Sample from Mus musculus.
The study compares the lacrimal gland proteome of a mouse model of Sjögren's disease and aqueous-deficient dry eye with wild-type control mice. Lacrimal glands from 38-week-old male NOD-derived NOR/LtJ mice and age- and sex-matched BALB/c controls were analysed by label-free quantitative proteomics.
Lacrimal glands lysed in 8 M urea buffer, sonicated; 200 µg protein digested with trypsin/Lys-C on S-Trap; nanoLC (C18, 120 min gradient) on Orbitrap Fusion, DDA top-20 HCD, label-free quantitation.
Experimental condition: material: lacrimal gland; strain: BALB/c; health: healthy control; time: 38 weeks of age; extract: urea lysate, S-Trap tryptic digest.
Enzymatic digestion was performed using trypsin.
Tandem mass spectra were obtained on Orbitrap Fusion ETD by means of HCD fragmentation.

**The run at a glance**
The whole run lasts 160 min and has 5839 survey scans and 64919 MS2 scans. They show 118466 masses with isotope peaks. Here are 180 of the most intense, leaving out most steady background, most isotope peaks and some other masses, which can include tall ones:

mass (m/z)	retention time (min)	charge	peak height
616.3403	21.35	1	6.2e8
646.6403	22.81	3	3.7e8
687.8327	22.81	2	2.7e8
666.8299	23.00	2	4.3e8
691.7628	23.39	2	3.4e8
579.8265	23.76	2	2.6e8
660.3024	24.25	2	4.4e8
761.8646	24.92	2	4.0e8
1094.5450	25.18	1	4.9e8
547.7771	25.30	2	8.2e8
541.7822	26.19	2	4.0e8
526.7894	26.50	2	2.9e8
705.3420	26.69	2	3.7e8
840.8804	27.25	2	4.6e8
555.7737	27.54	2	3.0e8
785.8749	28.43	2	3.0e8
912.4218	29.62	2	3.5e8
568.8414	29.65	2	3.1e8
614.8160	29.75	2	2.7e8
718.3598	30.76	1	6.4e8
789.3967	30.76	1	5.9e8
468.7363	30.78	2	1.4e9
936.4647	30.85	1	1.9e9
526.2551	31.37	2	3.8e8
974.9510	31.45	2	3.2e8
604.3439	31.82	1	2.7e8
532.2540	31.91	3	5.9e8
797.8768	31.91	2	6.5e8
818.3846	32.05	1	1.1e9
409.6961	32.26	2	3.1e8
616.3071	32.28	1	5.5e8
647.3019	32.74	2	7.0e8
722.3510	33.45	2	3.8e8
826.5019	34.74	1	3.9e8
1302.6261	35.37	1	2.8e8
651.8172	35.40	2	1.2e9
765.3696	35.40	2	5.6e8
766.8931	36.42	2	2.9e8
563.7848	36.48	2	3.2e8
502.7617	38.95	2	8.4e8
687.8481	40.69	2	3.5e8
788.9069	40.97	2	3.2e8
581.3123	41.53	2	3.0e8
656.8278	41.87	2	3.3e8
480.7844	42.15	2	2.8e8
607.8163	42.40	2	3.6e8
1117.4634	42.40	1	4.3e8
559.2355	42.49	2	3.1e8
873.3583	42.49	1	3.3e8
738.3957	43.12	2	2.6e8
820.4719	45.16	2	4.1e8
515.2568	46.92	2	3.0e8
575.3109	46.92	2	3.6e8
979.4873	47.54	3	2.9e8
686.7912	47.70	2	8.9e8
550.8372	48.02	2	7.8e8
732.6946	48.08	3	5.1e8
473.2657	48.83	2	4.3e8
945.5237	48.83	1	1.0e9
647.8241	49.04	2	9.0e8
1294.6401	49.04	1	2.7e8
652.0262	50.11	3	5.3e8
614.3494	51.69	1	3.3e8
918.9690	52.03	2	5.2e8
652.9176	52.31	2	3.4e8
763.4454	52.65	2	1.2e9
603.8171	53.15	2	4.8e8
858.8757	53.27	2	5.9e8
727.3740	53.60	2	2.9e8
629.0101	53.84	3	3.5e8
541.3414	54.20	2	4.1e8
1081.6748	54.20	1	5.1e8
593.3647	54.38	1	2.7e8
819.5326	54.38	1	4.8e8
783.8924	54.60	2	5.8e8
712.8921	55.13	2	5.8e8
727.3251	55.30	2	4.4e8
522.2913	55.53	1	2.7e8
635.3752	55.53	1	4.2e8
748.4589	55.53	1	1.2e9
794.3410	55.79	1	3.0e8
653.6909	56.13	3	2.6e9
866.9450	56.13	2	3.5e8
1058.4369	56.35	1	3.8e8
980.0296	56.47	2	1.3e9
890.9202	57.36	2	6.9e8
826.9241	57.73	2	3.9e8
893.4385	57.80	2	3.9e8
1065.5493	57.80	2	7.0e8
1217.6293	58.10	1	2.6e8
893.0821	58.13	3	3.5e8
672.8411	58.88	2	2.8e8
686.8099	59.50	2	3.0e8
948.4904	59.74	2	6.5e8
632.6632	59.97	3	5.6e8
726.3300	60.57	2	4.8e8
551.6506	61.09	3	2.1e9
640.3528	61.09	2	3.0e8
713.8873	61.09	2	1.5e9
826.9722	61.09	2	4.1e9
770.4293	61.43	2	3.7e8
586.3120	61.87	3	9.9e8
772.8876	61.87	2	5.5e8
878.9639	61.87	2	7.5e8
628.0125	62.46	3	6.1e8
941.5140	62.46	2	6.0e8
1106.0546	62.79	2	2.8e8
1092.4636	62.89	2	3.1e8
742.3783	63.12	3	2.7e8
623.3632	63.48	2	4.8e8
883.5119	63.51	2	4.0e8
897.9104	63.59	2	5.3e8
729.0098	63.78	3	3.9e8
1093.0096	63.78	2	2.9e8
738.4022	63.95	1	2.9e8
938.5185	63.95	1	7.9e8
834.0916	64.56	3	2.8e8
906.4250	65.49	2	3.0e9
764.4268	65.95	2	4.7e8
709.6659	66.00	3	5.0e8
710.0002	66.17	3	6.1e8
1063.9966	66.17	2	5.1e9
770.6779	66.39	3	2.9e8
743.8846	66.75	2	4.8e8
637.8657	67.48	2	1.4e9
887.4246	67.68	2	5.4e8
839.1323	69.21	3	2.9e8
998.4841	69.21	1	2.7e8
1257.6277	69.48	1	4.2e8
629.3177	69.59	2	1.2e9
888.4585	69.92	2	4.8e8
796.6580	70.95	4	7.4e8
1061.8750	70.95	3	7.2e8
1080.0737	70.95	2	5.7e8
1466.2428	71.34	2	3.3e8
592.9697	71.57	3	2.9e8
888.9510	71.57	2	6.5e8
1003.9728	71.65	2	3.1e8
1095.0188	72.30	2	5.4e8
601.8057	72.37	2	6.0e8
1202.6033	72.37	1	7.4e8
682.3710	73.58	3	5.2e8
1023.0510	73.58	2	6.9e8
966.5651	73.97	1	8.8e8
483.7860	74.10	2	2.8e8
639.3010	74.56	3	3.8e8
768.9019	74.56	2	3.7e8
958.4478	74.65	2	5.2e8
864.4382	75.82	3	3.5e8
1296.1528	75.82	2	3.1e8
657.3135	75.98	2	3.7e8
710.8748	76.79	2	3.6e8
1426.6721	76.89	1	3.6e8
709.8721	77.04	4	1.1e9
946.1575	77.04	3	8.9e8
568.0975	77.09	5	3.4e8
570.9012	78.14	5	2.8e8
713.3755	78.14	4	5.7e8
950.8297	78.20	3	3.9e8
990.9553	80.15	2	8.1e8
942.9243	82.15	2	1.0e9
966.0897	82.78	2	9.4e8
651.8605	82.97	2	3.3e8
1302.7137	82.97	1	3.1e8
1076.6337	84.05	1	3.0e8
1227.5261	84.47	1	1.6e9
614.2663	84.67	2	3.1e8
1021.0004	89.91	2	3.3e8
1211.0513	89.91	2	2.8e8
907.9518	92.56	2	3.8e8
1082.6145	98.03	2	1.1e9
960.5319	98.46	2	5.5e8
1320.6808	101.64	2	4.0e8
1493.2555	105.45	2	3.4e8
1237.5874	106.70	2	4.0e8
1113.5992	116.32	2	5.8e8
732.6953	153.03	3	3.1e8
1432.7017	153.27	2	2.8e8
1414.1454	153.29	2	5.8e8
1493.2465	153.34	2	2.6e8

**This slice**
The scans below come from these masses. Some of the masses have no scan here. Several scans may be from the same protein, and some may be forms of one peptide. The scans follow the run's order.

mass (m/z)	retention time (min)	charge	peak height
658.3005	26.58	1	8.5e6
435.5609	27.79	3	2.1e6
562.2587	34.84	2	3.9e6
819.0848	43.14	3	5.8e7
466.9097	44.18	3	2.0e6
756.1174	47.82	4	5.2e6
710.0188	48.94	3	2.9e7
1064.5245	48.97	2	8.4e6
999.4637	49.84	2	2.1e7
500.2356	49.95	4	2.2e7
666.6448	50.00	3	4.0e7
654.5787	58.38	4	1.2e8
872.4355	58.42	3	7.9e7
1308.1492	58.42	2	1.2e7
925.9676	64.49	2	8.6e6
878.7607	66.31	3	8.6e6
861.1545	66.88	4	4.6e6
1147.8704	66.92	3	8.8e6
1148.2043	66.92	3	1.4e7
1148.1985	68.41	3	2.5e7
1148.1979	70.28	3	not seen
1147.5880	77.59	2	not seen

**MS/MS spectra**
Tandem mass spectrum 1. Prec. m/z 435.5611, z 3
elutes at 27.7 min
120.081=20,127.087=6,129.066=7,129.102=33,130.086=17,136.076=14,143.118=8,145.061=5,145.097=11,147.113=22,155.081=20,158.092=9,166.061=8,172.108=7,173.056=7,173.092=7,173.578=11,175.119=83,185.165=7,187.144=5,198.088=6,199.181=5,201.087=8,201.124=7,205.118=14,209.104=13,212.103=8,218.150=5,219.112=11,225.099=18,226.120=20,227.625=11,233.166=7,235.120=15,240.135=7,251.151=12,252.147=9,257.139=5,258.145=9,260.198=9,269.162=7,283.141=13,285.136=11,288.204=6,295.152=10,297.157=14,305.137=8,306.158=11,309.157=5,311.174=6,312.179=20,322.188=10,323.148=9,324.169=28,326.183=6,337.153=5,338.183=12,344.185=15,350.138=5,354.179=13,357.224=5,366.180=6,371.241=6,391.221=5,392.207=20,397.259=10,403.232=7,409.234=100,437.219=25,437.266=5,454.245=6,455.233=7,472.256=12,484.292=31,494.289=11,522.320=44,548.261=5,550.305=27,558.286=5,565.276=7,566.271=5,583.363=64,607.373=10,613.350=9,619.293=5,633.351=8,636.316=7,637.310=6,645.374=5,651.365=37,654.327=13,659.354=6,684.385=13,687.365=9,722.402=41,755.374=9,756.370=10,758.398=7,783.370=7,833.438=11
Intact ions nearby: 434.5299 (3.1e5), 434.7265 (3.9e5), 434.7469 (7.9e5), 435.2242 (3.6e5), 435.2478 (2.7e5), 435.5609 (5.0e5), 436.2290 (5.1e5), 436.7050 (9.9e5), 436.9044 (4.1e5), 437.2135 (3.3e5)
Assignment: PGAAGTQAELPHR
Probability correct: 99%
From: Protein ERGIC-53 (Lman1, Q9D0F3)
Interpreted peaks: 127.087 [a2] | 129.066 [int GA] | 155.081 [b2] | 158.092 [y1-NH3] | 173.092 [int AE-CO] | 175.119 [y1] | 201.087 [int AE] | 205.118 [y3++] | 226.120 [b3] | 235.120 [int PH] | 269.162 [a4] | 295.152 [y2-NH3] | 297.157 [b4] | 312.179 [y2] | 326.183 [y5++] | 354.179 [b5] | 391.221 [y3-H2O] | 392.207 [y3-NH3] | 409.234 [y3] | 437.219 [b6-H2O] | 455.233 [b6] | 522.320 [y4] | 565.276 [b7-H2O] | 566.271 [b7-NH3] | 633.351 [y5-H2O] | 636.316 [b8-H2O] | 651.365 [y5] | 654.327 [b8] | 722.402 [y6] | 755.374 [a9] | 783.370 [b9] | 833.438 [y7-NH3]

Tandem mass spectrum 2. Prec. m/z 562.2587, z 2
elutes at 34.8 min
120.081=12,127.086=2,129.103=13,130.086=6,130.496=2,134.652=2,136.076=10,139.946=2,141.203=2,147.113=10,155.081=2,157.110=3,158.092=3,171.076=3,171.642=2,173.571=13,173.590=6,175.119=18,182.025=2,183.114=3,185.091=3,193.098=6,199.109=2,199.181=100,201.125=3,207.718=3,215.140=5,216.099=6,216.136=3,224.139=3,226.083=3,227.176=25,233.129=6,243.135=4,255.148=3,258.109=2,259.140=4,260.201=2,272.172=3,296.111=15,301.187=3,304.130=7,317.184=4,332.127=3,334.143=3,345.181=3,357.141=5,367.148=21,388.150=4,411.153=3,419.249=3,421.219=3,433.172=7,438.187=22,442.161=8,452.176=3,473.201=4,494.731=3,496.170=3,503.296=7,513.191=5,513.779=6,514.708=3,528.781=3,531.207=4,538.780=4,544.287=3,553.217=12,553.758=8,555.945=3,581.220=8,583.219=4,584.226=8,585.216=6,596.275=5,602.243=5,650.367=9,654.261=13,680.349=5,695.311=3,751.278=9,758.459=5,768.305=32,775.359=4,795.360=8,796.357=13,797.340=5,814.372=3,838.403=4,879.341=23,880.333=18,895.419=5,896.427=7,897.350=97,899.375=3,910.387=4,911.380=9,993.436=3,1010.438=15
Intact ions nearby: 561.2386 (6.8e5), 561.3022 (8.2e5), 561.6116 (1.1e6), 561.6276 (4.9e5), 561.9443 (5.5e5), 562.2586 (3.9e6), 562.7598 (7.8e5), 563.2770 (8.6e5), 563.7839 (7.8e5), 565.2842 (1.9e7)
Assignment: LIENTDAAC[+45.9877]K
Probability correct: 99%
From: Glutathione S-transferase kappa 1 (Gstk1, Q9DCM2)
Interpreted peaks: 129.103 [y1-H2O] | 130.086 [y1-NH3] | 147.113 [y1] | 199.181 [a2] | 215.140 [int IE-CO] | 216.099 [int NT] | 227.176 [b2] | 243.135 [int IE] | 258.109 [int DAA] | 296.111 [y2] | 367.148 [y3] | 438.187 [y4] | 553.217 [y5] | 654.261 [y6] | 751.278 [y7-NH3] | 768.305 [y7] | 879.341 [y8-H2O] | 897.350 [y8] | 1010.438 [y9]

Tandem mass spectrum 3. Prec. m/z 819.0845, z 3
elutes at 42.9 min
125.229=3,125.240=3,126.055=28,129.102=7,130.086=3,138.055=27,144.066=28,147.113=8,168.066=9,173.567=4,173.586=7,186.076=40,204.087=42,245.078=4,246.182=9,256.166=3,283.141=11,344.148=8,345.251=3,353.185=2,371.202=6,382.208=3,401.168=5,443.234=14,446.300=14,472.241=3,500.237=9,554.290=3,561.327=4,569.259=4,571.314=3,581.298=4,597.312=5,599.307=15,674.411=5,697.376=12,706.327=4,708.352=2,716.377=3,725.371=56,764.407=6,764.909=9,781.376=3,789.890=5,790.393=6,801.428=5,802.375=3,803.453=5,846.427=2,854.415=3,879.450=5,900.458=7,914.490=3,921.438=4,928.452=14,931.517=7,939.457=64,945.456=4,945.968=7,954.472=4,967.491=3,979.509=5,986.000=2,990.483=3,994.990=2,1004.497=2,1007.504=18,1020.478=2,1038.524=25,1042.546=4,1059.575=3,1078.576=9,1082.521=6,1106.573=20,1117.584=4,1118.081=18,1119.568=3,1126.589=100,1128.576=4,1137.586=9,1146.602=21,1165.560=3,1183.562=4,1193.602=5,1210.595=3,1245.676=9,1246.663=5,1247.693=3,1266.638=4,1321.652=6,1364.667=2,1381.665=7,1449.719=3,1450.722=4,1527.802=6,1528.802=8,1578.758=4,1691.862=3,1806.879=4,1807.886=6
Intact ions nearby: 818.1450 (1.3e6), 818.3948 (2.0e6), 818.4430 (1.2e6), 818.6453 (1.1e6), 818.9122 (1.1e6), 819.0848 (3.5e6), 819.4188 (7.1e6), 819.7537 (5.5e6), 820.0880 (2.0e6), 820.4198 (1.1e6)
Assignment: RGAGTPGQPGQVSQQELDTVVK with O-linked sugar of composition HexNAc1 (+203.079 Da) (unlocalised)
Probability correct: 90%
From: Protein ERGIC-53 (Lman1, Q9D0F3)
Interpreted peaks: 129.102 [y1-H2O] | 130.086 [y1-NH3] | 138.055 [HexNAc fragment] | 144.066 [HexNAc fragment] | 147.113 [y1] | 168.066 [HexNAc-2H2O] | 186.076 [HexNAc-H2O] | 204.087 [HexNAc] | 246.182 [y2] | 283.141 [int PGQ] | 345.251 [y3] | 382.208 [int PGQV] | 443.234 [b5] | 446.300 [y4] | 561.327 [y5] | 597.312 [b7] | 674.411 [y6] | 697.376 [a8] | 708.352 [b8-NH3] | 725.371 [b8] | 764.407 [y14++] | 764.909 [y14++ isotope] | 781.376 [b16-NH3++] | 789.890 [b16++] | 790.393 [b16++ isotope] | 803.453 [y7] | 846.427 [b17++] | 879.450 [b10] | 914.490 [y8-NH3] | 931.517 [y8] | 945.456 [b19-H2O++] | 945.968 [b19-NH3++] | 954.472 [b19++] | 979.509 [a11] | 990.483 [b11-NH3] | 994.990 [b20-H2O++] | 1007.504 [b11] | 1042.546 [y9-NH3] | 1059.575 [y9] | 1078.576 [a12] | 1106.573 [b12] | 1126.589 [Y0++] | 1128.576 [y10-H2O] | 1146.602 [y10] | 1193.602 [b13] | 1245.676 [y11] | 1321.652 [b14] | 1449.719 [b15] | 1450.722 [b15 isotope] | 1527.802 [y14] | 1528.802 [y14 isotope] | 1578.758 [b16] | 1691.862 [b17] | 1806.879 [b18] | 1807.886 [b18 isotope]

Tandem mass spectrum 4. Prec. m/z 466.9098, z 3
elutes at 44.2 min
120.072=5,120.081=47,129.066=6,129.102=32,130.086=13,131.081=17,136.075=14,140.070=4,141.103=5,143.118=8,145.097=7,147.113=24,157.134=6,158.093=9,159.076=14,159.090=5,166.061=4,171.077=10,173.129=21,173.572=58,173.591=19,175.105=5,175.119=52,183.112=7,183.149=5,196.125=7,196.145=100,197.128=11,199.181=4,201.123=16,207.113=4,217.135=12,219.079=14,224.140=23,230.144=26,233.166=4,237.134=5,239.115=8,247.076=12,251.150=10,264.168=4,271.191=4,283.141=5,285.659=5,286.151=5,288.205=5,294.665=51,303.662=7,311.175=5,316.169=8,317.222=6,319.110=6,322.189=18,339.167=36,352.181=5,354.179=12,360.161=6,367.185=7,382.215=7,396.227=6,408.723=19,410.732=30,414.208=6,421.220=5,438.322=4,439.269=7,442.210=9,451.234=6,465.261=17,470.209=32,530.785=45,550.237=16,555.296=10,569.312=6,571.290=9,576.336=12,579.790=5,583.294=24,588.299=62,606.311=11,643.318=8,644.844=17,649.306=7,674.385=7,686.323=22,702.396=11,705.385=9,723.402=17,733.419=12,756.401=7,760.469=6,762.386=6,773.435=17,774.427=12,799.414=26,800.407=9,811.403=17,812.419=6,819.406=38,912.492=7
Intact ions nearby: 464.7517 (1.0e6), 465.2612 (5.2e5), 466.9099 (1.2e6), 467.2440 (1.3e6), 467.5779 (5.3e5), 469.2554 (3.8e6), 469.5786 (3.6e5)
Assignment: not identified

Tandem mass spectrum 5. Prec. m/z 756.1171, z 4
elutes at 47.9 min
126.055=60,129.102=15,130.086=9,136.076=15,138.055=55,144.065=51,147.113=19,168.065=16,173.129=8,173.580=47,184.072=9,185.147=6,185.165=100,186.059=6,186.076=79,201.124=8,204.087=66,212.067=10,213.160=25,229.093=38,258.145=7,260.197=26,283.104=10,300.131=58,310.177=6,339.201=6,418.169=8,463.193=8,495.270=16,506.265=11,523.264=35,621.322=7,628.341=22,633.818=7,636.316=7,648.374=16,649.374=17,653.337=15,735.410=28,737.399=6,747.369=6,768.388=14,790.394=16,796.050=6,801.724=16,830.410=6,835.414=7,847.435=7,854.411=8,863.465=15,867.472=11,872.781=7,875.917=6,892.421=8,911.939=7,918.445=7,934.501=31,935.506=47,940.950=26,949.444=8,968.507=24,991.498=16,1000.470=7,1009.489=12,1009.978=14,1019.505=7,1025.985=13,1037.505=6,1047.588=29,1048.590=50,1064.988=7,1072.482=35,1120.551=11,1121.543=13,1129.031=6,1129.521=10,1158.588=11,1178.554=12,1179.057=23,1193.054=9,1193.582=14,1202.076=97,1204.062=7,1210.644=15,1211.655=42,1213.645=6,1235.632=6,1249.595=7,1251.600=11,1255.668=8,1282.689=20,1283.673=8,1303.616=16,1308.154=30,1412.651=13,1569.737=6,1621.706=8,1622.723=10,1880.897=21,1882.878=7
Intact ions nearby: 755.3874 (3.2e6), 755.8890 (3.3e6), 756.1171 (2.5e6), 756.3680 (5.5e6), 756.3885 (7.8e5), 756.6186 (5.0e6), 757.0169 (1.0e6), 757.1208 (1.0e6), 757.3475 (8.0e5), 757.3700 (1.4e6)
Assignment: LVSGIQHPGSAGVYETTQHFMDIK with O-linked sugar of composition HexNAc2 (+406.159 Da); the site is not settled
Probability correct: 90%
From: Protein ERGIC-53 (Lman1, Q9D0F3)
Interpreted peaks: 129.102 [y1-H2O] | 130.086 [y1-NH3] | 136.076 [immonium Y] | 138.055 [HexNAc fragment] | 144.065 [HexNAc fragment] | 147.113 [y1] | 168.065 [HexNAc-2H2O] | 185.165 [a2] | 186.076 [HexNAc-H2O] | 204.087 [HexNAc] | 213.160 [b2] | 258.145 [int SGI] | 260.197 [y2] | 339.201 [b4-H2O] | 506.265 [y4] | 636.316 [y5-NH3] | 653.337 [y5] | 735.410 [b7] | 747.369 [y12-H2O++] | 790.394 [y6] | 801.724 [y22+++] | 892.421 [y16++] | 918.445 [y7] | 940.950 [y17++] | 1000.470 [y18-H2O++] | 1009.489 [y18++] | 1019.505 [y8] | 1064.988 [y19-NH3++] | 1120.551 [y9] | 1121.543 [y20-NH3++] | 1178.554 [b22++] | 1179.057 [b22++ isotope] | 1193.054 [y22-H2O++] | 1193.582 [y22-NH3++] | 1202.076 [y22++] | 1249.595 [y10] | 1251.600 [y23++] | 1308.154 [Y0++] | 1412.651 [y11] | 1880.897 [y17]

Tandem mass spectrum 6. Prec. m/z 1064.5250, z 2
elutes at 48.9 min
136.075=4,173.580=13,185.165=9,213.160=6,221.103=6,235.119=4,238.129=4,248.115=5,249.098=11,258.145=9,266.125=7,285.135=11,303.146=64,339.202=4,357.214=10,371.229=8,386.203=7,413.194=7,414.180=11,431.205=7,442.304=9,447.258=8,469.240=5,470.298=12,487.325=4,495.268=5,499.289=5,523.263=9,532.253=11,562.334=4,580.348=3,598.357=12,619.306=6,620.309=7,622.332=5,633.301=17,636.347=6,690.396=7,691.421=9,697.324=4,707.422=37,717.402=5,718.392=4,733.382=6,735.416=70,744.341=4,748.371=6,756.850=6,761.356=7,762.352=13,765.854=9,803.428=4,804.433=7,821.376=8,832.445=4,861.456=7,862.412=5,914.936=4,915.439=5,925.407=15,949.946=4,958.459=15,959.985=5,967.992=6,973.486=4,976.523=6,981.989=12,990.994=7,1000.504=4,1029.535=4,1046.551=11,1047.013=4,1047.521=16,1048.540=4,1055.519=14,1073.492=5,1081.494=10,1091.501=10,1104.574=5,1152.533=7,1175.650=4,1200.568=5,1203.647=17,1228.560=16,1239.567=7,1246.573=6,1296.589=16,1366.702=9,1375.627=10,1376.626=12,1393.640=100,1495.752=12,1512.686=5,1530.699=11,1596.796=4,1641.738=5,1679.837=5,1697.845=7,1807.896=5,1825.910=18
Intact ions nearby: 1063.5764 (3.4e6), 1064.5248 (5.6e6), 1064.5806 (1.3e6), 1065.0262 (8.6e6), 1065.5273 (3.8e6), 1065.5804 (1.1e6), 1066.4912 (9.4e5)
Assignment: LVSGIQHPGSAGVYETTQHF
Probability correct: 99%
From: Protein ERGIC-53 (Lman1, Q9D0F3)
Interpreted peaks: 136.075 [immonium Y] | 185.165 [a2] | 213.160 [b2] | 235.119 [int HP] | 238.129 [int QH-CO] | 258.145 [int SGI] | 266.125 [int QH] | 285.135 [y2-H2O] | 303.146 [y2] | 339.202 [b4-H2O] | 357.214 [b4] | 386.203 [int SGIQ] | 413.194 [y3-H2O] | 414.180 [y3-NH3] | 431.205 [y3] | 442.304 [a5] | 469.240 [int PGSAGV] | 470.298 [b5] | 532.253 [y4] | 580.348 [b6-H2O] | 598.357 [b6] | 633.301 [y5] | 697.324 [y13++] | 707.422 [a7] | 717.402 [b7-H2O] | 718.392 [b7-NH3] | 735.416 [b7] | 756.850 [y14-H2O++] | 765.854 [y14++] | 821.376 [y15-NH3++] | 914.936 [y17++] | 915.439 [y17++ isotope] | 925.407 [y7] | 949.946 [y18-NH3++] | 958.459 [y18++] | 976.523 [b10] | 981.989 [b19++] | 1055.519 [parent-H2O++] | 1081.494 [y9] | 1104.574 [b12] | 1152.533 [y10] | 1175.650 [a13] | 1203.647 [b13] | 1239.567 [y11] | 1296.589 [y12] | 1366.702 [b14] | 1375.627 [y13-H2O] | 1376.626 [y13-NH3] | 1393.640 [y13] | 1495.752 [b15] | 1512.686 [y14-H2O] | 1530.699 [y14] | 1596.796 [b16] | 1641.738 [y15-NH3] | 1679.837 [b17-H2O] | 1697.845 [b17] | 1807.896 [b18-H2O] | 1825.910 [b18]

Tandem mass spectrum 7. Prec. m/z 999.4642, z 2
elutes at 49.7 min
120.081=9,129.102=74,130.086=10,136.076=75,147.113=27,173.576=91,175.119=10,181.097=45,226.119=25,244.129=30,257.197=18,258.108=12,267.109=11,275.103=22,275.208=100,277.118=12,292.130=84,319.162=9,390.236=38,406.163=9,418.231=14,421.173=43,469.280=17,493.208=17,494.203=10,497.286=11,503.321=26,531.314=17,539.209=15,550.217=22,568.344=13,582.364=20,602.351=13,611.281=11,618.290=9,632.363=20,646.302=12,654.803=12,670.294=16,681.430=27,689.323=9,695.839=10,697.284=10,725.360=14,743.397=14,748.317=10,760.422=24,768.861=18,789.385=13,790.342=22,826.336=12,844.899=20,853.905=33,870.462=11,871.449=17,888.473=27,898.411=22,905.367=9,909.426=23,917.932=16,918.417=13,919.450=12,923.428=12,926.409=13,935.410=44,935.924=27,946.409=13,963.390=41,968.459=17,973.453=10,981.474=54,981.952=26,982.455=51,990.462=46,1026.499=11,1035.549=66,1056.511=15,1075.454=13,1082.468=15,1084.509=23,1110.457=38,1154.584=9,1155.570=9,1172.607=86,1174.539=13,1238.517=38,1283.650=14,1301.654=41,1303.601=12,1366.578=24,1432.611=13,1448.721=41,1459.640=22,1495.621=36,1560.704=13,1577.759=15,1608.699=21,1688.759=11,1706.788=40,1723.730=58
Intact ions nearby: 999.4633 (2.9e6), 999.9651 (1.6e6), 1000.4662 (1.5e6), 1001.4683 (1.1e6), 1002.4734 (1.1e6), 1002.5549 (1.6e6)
Assignment: YQEEFEHFQQELDKK
Probability correct: 99%
From: Protein ERGIC-53 (Lman1, Q9D0F3)
Interpreted peaks: 120.081 [immonium F] | 129.102 [y1-H2O] | 130.086 [y1-NH3] | 136.076 [immonium Y] | 147.113 [y1] | 244.129 [int DK] | 257.197 [y2-H2O] | 258.108 [int QE] | 267.109 [int EH] | 275.103 [b2-NH3] | 275.208 [y2] | 277.118 [int EF] | 292.130 [b2] | 390.236 [y3] | 406.163 [int EEF] | 421.173 [b3] | 503.321 [y4] | 550.217 [b4] | 632.363 [y5] | 697.284 [b5] | 743.397 [y6-NH3] | 748.317 [b11++] | 760.422 [y6] | 789.385 [y12++] | 826.336 [b6] | 844.899 [y13-H2O++] | 853.905 [y13++] | 870.462 [y7-H2O] | 871.449 [y7-NH3] | 888.473 [y7] | 909.426 [y14-NH3++] | 917.932 [y14++] | 926.409 [b14++] | 963.390 [b7] | 990.462 [parent-H2O++] | 1035.549 [y8] | 1110.457 [b8] | 1154.584 [y9-H2O] | 1155.570 [y9-NH3] | 1172.607 [y9] | 1238.517 [b9] | 1283.650 [y10-H2O] | 1301.654 [y10] | 1366.578 [b10] | 1448.721 [y11] | 1495.621 [b11] | 1577.759 [y12] | 1608.699 [b12] | 1706.788 [y13] | 1723.730 [b13]

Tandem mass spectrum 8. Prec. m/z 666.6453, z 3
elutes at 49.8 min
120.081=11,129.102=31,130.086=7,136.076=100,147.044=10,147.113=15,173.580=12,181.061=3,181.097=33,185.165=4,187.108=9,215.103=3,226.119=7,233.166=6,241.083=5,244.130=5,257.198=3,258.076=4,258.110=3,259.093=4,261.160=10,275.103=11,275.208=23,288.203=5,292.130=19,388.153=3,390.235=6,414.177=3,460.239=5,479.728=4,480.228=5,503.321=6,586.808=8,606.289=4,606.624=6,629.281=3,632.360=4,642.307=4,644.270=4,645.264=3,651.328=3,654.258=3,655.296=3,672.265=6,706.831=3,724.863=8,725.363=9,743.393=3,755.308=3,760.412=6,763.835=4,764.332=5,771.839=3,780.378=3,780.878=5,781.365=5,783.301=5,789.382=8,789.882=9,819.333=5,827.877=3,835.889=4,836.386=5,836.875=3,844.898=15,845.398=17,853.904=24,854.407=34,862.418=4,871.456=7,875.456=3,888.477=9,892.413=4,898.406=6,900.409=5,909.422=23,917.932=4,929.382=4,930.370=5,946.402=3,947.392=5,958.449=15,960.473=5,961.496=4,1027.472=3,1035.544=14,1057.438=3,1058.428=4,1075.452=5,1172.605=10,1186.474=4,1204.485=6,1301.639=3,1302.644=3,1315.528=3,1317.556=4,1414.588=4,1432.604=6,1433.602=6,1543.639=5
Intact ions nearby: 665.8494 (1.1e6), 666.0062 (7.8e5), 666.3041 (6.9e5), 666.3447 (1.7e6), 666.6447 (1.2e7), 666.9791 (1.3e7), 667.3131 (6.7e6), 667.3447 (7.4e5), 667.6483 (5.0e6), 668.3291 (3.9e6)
The same neutral mass as scan 7, at another charge and at about the same time. Shared peaks include scan 7's y6, y7, y8, y9, y10, y12++, y13++ and y14++.
Assignment: YQEEFEHFQQELDKK
Probability correct: 99%
From: Protein ERGIC-53 (Lman1, Q9D0F3)
Interpreted peaks: 120.081 [immonium F] | 129.102 [y1-H2O] | 130.086 [y1-NH3] | 136.076 [immonium Y] | 147.113 [y1] | 187.108 [y3-NH3++] | 241.083 [int EE-H2O] | 244.130 [int DK] | 257.198 [y2-H2O] | 258.110 [int QE] | 259.093 [int EE] | 275.103 [b2-NH3] | 275.208 [y2] | 292.130 [b2] | 390.235 [y3] | 414.177 [int FEH] | 503.321 [y4] | 586.808 [y9++] | 632.360 [y5] | 651.328 [y10++] | 724.863 [y11++] | 725.363 [y11++ isotope] | 743.393 [y6-NH3] | 760.412 [y6] | 780.378 [y12-H2O++] | 780.878 [y12-NH3++] | 789.382 [y12++] | 789.882 [y12++ isotope] | 844.898 [y13-H2O++] | 845.398 [y13-NH3++] | 853.904 [y13++] | 854.407 [y13++ isotope] | 871.456 [y7-NH3] | 888.477 [y7] | 909.422 [y14-NH3++] | 917.932 [y14++] | 1035.544 [y8] | 1172.605 [y9] | 1301.639 [y10] | 1302.644 [y10 isotope]

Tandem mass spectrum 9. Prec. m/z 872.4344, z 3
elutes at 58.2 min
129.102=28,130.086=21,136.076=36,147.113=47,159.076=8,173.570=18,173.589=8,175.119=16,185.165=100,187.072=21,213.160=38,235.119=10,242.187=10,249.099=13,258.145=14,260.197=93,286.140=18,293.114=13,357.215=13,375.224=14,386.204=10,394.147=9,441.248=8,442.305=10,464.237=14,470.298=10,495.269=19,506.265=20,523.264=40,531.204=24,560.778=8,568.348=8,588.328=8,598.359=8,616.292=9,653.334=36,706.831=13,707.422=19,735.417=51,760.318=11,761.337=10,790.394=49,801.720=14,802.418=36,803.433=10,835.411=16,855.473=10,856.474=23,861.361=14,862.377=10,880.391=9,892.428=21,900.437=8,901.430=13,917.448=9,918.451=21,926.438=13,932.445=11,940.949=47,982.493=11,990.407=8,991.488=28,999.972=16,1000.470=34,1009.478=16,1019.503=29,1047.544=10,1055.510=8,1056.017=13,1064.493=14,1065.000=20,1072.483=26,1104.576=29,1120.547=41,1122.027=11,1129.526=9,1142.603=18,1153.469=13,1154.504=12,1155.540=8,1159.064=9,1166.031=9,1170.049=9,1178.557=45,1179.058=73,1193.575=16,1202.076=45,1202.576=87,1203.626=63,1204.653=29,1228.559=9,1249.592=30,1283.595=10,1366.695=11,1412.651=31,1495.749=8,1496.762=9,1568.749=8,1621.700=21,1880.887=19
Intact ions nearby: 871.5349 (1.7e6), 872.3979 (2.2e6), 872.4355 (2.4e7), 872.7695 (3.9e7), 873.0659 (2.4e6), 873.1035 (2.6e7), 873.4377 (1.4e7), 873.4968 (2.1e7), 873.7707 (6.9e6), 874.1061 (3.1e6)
Relative to scan 6, this peptide measures about 487.25 Da heavier. Shared peaks include scan 6's b2, b4, b5, b6, b7, b12 and b15. Shifted by that mass: that scan's y2 to 790.394 (y6 here), y3 to 918.451 (y7 here), y4 to 1019.503 (y8 here), y5 to 1120.547 (y9 here), y7 to 1412.651 (y11 here).
Assignment: LVSGIQHPGSAGVYETTQHFMDIK
Probability correct: 99%
From: Protein ERGIC-53 (Lman1, Q9D0F3)
Interpreted peaks: 129.102 [y1-H2O] | 130.086 [y1-NH3] | 136.076 [immonium Y] | 147.113 [y1] | 159.076 [int SA] | 185.165 [a2] | 213.160 [b2] | 235.119 [int HP] | 242.187 [y2-H2O] | 258.145 [int SGI] | 260.197 [y2] | 293.114 [int YE] | 357.215 [b4] | 375.224 [y3] | 386.204 [int SGIQ] | 394.147 [int FMD] | 442.305 [a5] | 470.298 [b5] | 506.265 [y4] | 531.204 [int HFMD] | 560.778 [y9++] | 598.359 [b6] | 616.292 [y10-H2O++] | 653.334 [y5] | 706.831 [y11++] | 707.422 [a7] | 735.417 [b7] | 790.394 [y6] | 801.720 [y22+++] | 892.428 [y16++] | 900.437 [y7-H2O] | 901.430 [y7-NH3] | 918.451 [y7] | 940.949 [y17++] | 1000.470 [y18-H2O++] | 1009.478 [y18++] | 1019.503 [y8] | 1064.493 [y19-H2O++] | 1065.000 [y19-NH3++] | 1104.576 [b12] | 1120.547 [y9] | 1170.049 [b22-NH3++] | 1178.557 [b22++] | 1179.058 [b22++ isotope] | 1202.076 [y22++] | 1202.576 [y22++ isotope] | 1249.592 [y10] | 1412.651 [y11] | 1495.749 [b15] | 1496.762 [b15 isotope] | 1568.749 [y13] | 1880.887 [y17]

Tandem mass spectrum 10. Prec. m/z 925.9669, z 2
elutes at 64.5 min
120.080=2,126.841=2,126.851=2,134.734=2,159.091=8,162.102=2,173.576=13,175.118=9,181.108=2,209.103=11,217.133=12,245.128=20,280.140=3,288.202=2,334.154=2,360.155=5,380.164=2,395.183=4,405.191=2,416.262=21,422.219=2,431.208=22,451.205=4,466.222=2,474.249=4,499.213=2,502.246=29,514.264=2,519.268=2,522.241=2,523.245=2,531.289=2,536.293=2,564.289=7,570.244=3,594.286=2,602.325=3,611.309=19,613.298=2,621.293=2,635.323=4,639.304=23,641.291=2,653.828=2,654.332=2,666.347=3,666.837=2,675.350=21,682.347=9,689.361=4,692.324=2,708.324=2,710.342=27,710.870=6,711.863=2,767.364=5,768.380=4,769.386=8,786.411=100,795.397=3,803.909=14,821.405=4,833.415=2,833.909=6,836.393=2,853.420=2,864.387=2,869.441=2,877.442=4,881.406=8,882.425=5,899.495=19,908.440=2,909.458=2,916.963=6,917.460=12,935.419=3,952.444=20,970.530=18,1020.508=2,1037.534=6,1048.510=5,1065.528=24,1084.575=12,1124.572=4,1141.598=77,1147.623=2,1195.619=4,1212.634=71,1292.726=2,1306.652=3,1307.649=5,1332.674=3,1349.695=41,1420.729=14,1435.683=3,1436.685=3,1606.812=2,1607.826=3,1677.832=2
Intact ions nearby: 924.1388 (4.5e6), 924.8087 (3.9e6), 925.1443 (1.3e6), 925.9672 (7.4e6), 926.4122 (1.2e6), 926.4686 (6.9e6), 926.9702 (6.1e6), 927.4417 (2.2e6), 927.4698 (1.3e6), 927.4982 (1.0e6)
Assignment: PFWAHAGNAIPSADQIR
Probability correct: 99%
From: Protein ERGIC-53 (Lman1, Q9D0F3)
Interpreted peaks: 120.080 [immonium F] | 159.091 [immonium W] | 175.118 [y1] | 181.108 [int AH-CO] | 209.103 [int AH] | 217.133 [a2] | 245.128 [b2] | 280.140 [int AHA] | 288.202 [y2] | 334.154 [int FW] | 395.183 [int WAH] | 405.191 [int FWA] | 416.262 [y3] | 431.208 [b3] | 466.222 [int WAHA] | 474.249 [a4] | 499.213 [int PSADQ] | 502.246 [b4] | 514.264 [y4-NH3] | 531.289 [y4] | 602.325 [y5] | 611.309 [a5] | 621.293 [b5-H2O] | 639.304 [b5] | 666.347 [y13-H2O++] | 666.837 [y13-NH3++] | 675.350 [y13++] | 682.347 [a6] | 689.361 [y6] | 692.324 [b6-H2O] | 710.342 [b6] | 710.870 [y14++] | 767.364 [b7] | 769.386 [y7-NH3] | 786.411 [y7] | 795.397 [y15-NH3++] | 803.909 [y15++] | 864.387 [b8-NH3] | 877.442 [y16++] | 881.406 [b8] | 899.495 [y8] | 916.963 [parent-H2O++] | 917.460 [parent-NH3++] | 935.419 [b9-NH3] | 952.444 [b9] | 970.530 [y9] | 1037.534 [a10] | 1048.510 [b10-NH3] | 1065.528 [b10] | 1084.575 [y10] | 1124.572 [y11-NH3] | 1141.598 [y11] | 1212.634 [y12] | 1332.674 [y13-NH3] | 1349.695 [y13] | 1420.729 [y14] | 1435.683 [b14] | 1436.685 [b14 isotope] | 1606.812 [y15] | 1607.826 [y15 isotope]

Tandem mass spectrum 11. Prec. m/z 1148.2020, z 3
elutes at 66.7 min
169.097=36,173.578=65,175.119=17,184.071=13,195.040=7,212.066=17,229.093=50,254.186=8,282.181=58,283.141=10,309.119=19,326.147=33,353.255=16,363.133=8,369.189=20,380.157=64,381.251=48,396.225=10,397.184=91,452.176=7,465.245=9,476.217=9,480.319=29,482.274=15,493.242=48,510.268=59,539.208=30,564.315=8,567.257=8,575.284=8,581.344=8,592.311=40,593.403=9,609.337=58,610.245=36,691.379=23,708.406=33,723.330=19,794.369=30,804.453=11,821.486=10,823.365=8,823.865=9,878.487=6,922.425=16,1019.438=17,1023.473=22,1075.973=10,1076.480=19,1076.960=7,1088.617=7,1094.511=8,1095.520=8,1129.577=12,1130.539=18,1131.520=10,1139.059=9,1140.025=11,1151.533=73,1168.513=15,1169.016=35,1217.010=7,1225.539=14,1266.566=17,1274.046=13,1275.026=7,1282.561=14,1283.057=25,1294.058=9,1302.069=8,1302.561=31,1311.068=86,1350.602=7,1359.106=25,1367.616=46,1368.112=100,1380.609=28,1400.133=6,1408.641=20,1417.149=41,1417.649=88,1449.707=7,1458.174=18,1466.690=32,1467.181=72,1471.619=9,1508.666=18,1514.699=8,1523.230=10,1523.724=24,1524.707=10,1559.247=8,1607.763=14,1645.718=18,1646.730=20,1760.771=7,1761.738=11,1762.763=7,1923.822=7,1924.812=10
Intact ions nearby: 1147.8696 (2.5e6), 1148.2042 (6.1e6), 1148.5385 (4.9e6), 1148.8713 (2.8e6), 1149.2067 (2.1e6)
Assignment: NNPAIVVIGNNGQINYDHQNDGATQALASC[+45.9877]QR with an M+1 precursor
Probability correct: 85%
Other possibilities: none of these (prob. 15%)
From: Protein ERGIC-53 (Lman1, Q9D0F3)
Interpreted peaks: 169.097 [int PA] | 175.119 [y1] | 212.066 [b2-NH3] | 229.093 [b2] | 282.181 [int PAI] | 283.141 [int NPA] | 309.119 [b3-NH3] | 326.147 [b3] | 369.189 [a4] | 380.157 [b4-NH3] | 381.251 [int PAIV] | 396.225 [int NPAI] | 397.184 [b4] | 452.176 [y3] | 480.319 [int PAIVV] | 482.274 [a5] | 493.242 [b5-NH3] | 510.268 [b5] | 539.208 [y4] | 567.257 [y11-H2O++] | 581.344 [a6] | 592.311 [b6-NH3] | 593.403 [int PAIVVI] | 609.337 [b6] | 610.245 [y5] | 691.379 [b7-NH3] | 708.406 [b7] | 723.330 [y6] | 794.369 [y7] | 821.486 [b8] | 823.365 [y15++] | 823.865 [y15++ isotope] | 922.425 [y8] | 1019.438 [y18++] | 1023.473 [y9] | 1075.973 [y19++] | 1076.480 [y19++ isotope] | 1094.511 [y10] | 1095.520 [y10 isotope] | 1151.533 [y11] | 1168.513 [y21++] | 1169.016 [y21++ isotope] | 1217.010 [y22-NH3++] | 1225.539 [y22++] | 1266.566 [y12] | 1274.046 [y23-NH3++] | 1282.561 [y23++] | 1283.057 [y23++ isotope] | 1302.069 [y24-H2O++] | 1302.561 [y24-NH3++] | 1311.068 [y24++] | 1359.106 [y25-NH3++] | 1367.616 [y25++] | 1368.112 [y25++ isotope] | 1380.609 [y13] | 1408.641 [y26-NH3++] | 1417.149 [y26++] | 1417.649 [y26++ isotope] | 1458.174 [y27-NH3++] | 1466.690 [y27++] | 1467.181 [y27++ isotope] | 1508.666 [y14] | 1514.699 [y28-NH3++] | 1523.230 [y28++] | 1523.724 [y28++ isotope] | 1645.718 [y15] | 1646.730 [y15 isotope] | 1760.771 [y16] | 1923.822 [y17] | 1924.812 [y17 isotope]

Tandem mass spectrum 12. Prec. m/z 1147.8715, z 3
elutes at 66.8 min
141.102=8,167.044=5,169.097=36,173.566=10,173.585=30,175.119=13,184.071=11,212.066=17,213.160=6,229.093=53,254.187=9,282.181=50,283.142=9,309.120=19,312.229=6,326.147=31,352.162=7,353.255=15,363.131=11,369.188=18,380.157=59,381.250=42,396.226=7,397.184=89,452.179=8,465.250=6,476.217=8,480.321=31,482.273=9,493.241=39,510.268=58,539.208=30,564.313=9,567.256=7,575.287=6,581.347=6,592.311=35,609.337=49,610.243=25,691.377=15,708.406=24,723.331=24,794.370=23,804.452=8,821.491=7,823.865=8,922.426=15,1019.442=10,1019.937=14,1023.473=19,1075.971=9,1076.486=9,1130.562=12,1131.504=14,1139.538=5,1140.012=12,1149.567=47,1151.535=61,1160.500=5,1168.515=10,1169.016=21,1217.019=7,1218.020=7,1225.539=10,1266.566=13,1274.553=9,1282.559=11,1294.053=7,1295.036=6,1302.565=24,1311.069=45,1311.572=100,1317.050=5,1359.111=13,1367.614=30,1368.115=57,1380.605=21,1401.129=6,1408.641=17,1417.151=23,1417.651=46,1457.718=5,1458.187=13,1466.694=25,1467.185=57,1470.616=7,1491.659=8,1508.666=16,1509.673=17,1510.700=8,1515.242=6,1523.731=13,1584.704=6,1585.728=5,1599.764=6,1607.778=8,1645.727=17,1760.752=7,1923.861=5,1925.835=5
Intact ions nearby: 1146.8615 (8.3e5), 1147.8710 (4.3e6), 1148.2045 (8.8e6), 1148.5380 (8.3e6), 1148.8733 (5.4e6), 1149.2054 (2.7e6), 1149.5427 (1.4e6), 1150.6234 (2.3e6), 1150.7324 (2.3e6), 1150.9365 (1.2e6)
Assignment: NNPAIVVIGNNGQINYDHQNDGATQALASC[+45.9877]QR
Probability correct: 99%
From: Protein ERGIC-53 (Lman1, Q9D0F3)
Interpreted peaks: 141.102 [int PA-CO] | 169.097 [int PA] | 175.119 [y1] | 212.066 [b2-NH3] | 213.160 [int IV] | 229.093 [b2] | 282.181 [int PAI] | 283.142 [int NPA] | 309.120 [b3-NH3] | 312.229 [int IVV] | 326.147 [b3] | 369.188 [a4] | 380.157 [b4-NH3] | 381.250 [int PAIV] | 396.226 [int NPAI] | 397.184 [b4] | 452.179 [y3] | 480.321 [int PAIVV] | 482.273 [a5] | 493.241 [b5-NH3] | 510.268 [b5] | 539.208 [y4] | 581.347 [a6] | 592.311 [b6-NH3] | 609.337 [b6] | 610.243 [y5] | 691.377 [b7-NH3] | 708.406 [b7] | 723.331 [y6] | 794.370 [y7] | 821.491 [b8] | 922.426 [y8] | 1019.442 [y18++] | 1019.937 [y18++ isotope] | 1023.473 [y9] | 1075.971 [y19++] | 1131.504 [y20-NH3++] | 1140.012 [y20++] | 1151.535 [y11] | 1168.515 [y21++] | 1169.016 [y21++ isotope] | 1217.019 [y22-NH3++] | 1225.539 [y22++] | 1266.566 [y12] | 1282.559 [y23++] | 1302.565 [y24-NH3++] | 1311.069 [y24++] | 1311.572 [y24++ isotope] | 1359.111 [y25-NH3++] | 1367.614 [y25++] | 1368.115 [y25++ isotope] | 1380.605 [y13] | 1408.641 [y26-NH3++] | 1417.151 [y26++] | 1417.651 [y26++ isotope] | 1466.694 [y27++] | 1467.185 [y27++ isotope] | 1508.666 [y14] | 1509.673 [y14 isotope] | 1645.727 [y15] | 1760.752 [y16]

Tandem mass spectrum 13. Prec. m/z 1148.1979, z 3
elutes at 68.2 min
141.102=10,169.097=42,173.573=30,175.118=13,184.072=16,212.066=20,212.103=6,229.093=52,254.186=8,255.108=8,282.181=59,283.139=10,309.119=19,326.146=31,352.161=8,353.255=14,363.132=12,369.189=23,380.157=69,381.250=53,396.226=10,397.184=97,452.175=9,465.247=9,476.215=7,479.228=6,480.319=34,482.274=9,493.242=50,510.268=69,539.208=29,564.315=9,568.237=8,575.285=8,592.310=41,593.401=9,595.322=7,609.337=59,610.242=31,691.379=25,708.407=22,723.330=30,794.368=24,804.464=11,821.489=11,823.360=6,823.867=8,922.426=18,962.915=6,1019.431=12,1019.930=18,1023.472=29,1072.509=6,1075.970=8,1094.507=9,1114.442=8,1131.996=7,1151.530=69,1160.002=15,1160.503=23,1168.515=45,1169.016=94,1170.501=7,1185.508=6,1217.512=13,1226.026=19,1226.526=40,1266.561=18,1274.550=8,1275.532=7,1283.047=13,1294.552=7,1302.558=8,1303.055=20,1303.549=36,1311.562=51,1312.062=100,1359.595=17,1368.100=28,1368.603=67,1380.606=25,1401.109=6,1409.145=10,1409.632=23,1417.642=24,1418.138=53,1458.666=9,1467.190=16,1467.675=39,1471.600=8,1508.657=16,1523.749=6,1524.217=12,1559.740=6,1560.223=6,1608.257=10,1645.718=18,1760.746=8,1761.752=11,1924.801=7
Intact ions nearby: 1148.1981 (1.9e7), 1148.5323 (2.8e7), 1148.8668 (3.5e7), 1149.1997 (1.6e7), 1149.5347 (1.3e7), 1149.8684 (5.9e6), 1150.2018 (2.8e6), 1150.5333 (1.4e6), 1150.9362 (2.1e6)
Against scan 12, this peptide measures about 0.98 Da heavier. Recurring here: that scan's y12, y13, y14, y15, y16, y18++, y19++ and y21++. Shifted by that mass, divided by the ion's charge: scan 12's y22++ to 1226.026, y23++ to 1283.047, y24++ to 1311.562, y25++ to 1368.100, y26++ to 1417.642.
Assignment: NNPAIVVIGNN[+0.9840]GQINYDHQNDGATQALASC[+45.9877]QR
Probability correct: 95%
From: Protein ERGIC-53 (Lman1, Q9D0F3)
Interpreted peaks: 141.102 [int PA-CO] | 169.097 [int PA] | 175.118 [y1] | 212.066 [b2-NH3] | 212.103 [int NP] | 229.093 [b2] | 282.181 [int PAI] | 283.139 [int NPA] | 309.119 [b3-NH3] | 326.146 [b3] | 369.189 [a4] | 380.157 [b4-NH3] | 381.250 [int PAIV] | 396.226 [int NPAI] | 397.184 [b4] | 452.175 [y3] | 480.319 [int PAIVV] | 482.274 [a5] | 493.242 [b5-NH3] | 510.268 [b5] | 539.208 [y4] | 592.310 [b6-NH3] | 593.401 [int PAIVVI] | 609.337 [b6] | 610.242 [y5] | 691.379 [b7-NH3] | 708.407 [b7] | 723.330 [y6] | 794.368 [y7] | 804.464 [b8-NH3] | 821.489 [b8] | 823.360 [y15++] | 823.867 [y15++ isotope] | 922.426 [y8] | 1019.431 [y18++] | 1019.930 [y18++ isotope] | 1023.472 [y9] | 1075.970 [y19++] | 1094.507 [y10] | 1151.530 [y11] | 1160.002 [y21-NH3++] | 1160.503 [y21-NH3++ isotope] | 1168.515 [y21++] | 1169.016 [y21++ isotope] | 1217.512 [y22-NH3++] | 1226.026 [y22++] | 1226.526 [y22++ isotope] | 1266.561 [y12] | 1283.047 [y23++] | 1302.558 [y24-H2O++] | 1303.055 [y24-NH3++] | 1303.549 [y24-NH3++ isotope] | 1311.562 [y24++] | 1312.062 [y24++ isotope] | 1359.595 [y25-NH3++] | 1368.100 [y25++] | 1368.603 [y25++ isotope] | 1380.606 [y13] | 1417.642 [y26++] | 1418.138 [y26++ isotope] | 1458.666 [y27-NH3++] | 1508.657 [y14] | 1645.718 [y15] | 1760.746 [y16] | 1761.752 [y16 isotope]

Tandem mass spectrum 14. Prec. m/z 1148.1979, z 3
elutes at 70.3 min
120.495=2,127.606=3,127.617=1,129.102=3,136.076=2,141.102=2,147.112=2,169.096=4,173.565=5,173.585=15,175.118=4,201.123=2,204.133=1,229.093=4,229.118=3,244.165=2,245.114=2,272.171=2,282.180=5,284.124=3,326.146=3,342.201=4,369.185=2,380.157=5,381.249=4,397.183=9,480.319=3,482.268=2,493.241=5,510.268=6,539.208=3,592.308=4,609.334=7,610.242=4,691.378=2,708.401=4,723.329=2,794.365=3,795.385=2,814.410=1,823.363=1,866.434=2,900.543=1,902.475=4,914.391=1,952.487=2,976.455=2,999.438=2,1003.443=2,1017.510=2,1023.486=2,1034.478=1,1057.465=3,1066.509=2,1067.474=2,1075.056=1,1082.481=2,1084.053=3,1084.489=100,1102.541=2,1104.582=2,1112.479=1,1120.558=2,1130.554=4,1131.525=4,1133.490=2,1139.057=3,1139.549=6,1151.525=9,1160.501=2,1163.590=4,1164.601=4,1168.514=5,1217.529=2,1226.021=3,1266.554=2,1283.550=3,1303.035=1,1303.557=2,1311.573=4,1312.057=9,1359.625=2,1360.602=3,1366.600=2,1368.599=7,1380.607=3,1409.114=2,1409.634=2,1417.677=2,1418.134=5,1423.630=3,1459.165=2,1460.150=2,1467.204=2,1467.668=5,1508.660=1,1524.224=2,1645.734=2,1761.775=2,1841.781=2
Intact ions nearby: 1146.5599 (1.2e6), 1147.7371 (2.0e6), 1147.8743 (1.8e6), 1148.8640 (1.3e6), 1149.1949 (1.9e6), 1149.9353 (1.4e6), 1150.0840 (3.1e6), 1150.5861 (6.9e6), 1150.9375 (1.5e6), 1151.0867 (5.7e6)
Same precursor as scan 13, but 2 min later. Shared peaks include scan 13's y12, y13, y14, y15, y15++, y21++, y22++ and y24++.
Assignment: NNPAIVVIGNN[+0.9840]GQINYDHQNDGATQALASC[+45.9877]QR
Probability correct: 95%
From: Protein ERGIC-53 (Lman1, Q9D0F3)
Interpreted peaks: 136.076 [immonium Y] | 175.118 [y1] | 229.093 [b2] | 282.180 [int PAI] | 326.146 [b3] | 369.185 [a4] | 380.157 [b4-NH3] | 381.249 [int PAIV] | 397.183 [b4] | 480.319 [int PAIVV] | 493.241 [b5-NH3] | 510.268 [b5] | 539.208 [y4] | 592.308 [b6-NH3] | 609.334 [b6] | 610.242 [y5] | 691.378 [b7-NH3] | 708.401 [b7] | 723.329 [y6] | 794.365 [y7] | 823.363 [y15++] | 1023.486 [y9] | 1067.474 [y19-NH3++] | 1151.525 [y11] | 1164.601 [b12] | 1168.514 [y21++] | 1217.529 [y22-NH3++] | 1226.021 [y22++] | 1266.554 [y12] | 1303.035 [y24-NH3++] | 1311.573 [y24++] | 1380.607 [y13] | 1409.114 [y26-NH3++] | 1508.660 [y14] | 1645.734 [y15]

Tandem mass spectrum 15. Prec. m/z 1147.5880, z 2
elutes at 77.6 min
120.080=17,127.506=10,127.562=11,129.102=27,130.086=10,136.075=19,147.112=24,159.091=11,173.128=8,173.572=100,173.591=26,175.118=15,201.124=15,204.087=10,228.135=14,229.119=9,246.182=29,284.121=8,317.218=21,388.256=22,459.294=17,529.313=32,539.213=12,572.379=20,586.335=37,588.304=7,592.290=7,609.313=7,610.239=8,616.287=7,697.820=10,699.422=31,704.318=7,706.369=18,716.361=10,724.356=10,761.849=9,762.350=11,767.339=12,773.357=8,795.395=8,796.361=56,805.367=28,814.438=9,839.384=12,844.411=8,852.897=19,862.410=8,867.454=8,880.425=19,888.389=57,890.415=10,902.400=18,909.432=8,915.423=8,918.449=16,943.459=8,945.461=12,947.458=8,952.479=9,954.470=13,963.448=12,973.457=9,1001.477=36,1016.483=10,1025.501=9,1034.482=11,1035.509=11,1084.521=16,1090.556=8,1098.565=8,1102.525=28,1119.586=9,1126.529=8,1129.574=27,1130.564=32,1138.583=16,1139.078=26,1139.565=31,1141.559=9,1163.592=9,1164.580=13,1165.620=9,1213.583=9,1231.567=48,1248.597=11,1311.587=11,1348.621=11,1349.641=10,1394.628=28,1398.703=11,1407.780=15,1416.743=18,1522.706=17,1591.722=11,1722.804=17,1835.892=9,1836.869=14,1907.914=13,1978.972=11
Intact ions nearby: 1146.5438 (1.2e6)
Assignment: VWSRDEDITEYQSILAAAVK
Probability correct: 99%
From: Glutathione S-transferase kappa 1 (Gstk1, Q9DCM2)
Interpreted peaks: 129.102 [y1-H2O] | 130.086 [y1-NH3] | 136.075 [immonium Y] | 147.112 [y1] | 159.091 [immonium W] | 173.128 [int SI-CO] | 201.124 [int SI] | 229.119 [int DI] | 246.182 [y2] | 317.218 [y3] | 388.256 [y4] | 459.294 [y5] | 572.379 [y6] | 616.287 [b10++] | 697.820 [b11++] | 761.849 [b12++] | 762.350 [b12++ isotope] | 773.357 [b6] | 796.361 [b13-H2O++] | 805.367 [b13++] | 852.897 [b14-H2O++] | 888.389 [b7] | 909.432 [b15-H2O++] | 918.449 [b15++] | 945.461 [b16-NH3++] | 1001.477 [b8] | 1016.483 [b18-NH3++] | 1084.521 [b9-H2O] | 1102.525 [b9] | 1138.583 [parent-H2O++] | 1139.078 [parent-NH3++] | 1231.567 [b10] | 1394.628 [b11] | 1522.706 [b12] | 1591.722 [b13-H2O] | 1722.804 [b14] | 1835.892 [b15]

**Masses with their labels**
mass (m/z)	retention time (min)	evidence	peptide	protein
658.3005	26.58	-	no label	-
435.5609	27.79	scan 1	PGAAGTQAELPHR	Lman1
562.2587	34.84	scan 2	LIENTDAAC[+45.9877]K	Gstk1
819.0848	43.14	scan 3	RGAGTPGQPGQVSQQELDTVVK with O-linked sugar of composition HexNAc1 (+203.079 Da) (unlocalised)	Lman1
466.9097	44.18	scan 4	no label	-
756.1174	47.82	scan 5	LVSGIQHPGSAGVYETTQHFMDIK and O-linked sugar of composition HexNAc2 (+406.159 Da), position not fixed by the fragments	Lman1
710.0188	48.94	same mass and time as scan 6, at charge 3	LVSGIQHPGSAGVYETTQHF	Lman1
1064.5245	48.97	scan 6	LVSGIQHPGSAGVYETTQHF	Lman1
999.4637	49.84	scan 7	YQEEFEHFQQELDKK	Lman1
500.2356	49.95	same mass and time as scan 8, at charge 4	YQEEFEHFQQELDKK	Lman1
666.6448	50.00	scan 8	YQEEFEHFQQELDKK	Lman1
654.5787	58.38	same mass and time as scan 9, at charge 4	LVSGIQHPGSAGVYETTQHFMDIK	Lman1
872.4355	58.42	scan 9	LVSGIQHPGSAGVYETTQHFMDIK	Lman1
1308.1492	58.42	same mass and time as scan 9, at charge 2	LVSGIQHPGSAGVYETTQHFMDIK	Lman1
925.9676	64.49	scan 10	PFWAHAGNAIPSADQIR	Lman1
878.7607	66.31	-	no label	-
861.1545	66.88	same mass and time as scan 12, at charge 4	NNPAIVVIGNNGQINYDHQNDGATQALASC[+45.9877]QR	Lman1
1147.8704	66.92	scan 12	NNPAIVVIGNNGQINYDHQNDGATQALASC[+45.9877]QR	Lman1
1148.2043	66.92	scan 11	NNPAIVVIGNNGQINYDHQNDGATQALASC[+45.9877]QR with an M+1 precursor	Lman1
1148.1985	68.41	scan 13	NNPAIVVIGNN[+0.9840]GQINYDHQNDGATQALASC[+45.9877]QR	Lman1
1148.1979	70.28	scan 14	NNPAIVVIGNN[+0.9840]GQINYDHQNDGATQALASC[+45.9877]QR	Lman1
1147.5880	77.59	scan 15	VWSRDEDITEYQSILAAAVK	Gstk1

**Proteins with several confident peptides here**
- Scans 1, 3, 5, 6, 7, 8, 9, 10, 11, 12, 13 and 14: 7 peptides of Protein ERGIC-53 (Lman1, Q9D0F3). These scans cover residues 40-52, 73-89, 169-200, 297-311, 381-402 and 424-447 of its 517 residues.
- Scans 2 and 15: 2 peptides of Glutathione S-transferase kappa 1 (Gstk1, Q9DCM2). These scans cover residues 125-144 and 168-177 of its 226 residues.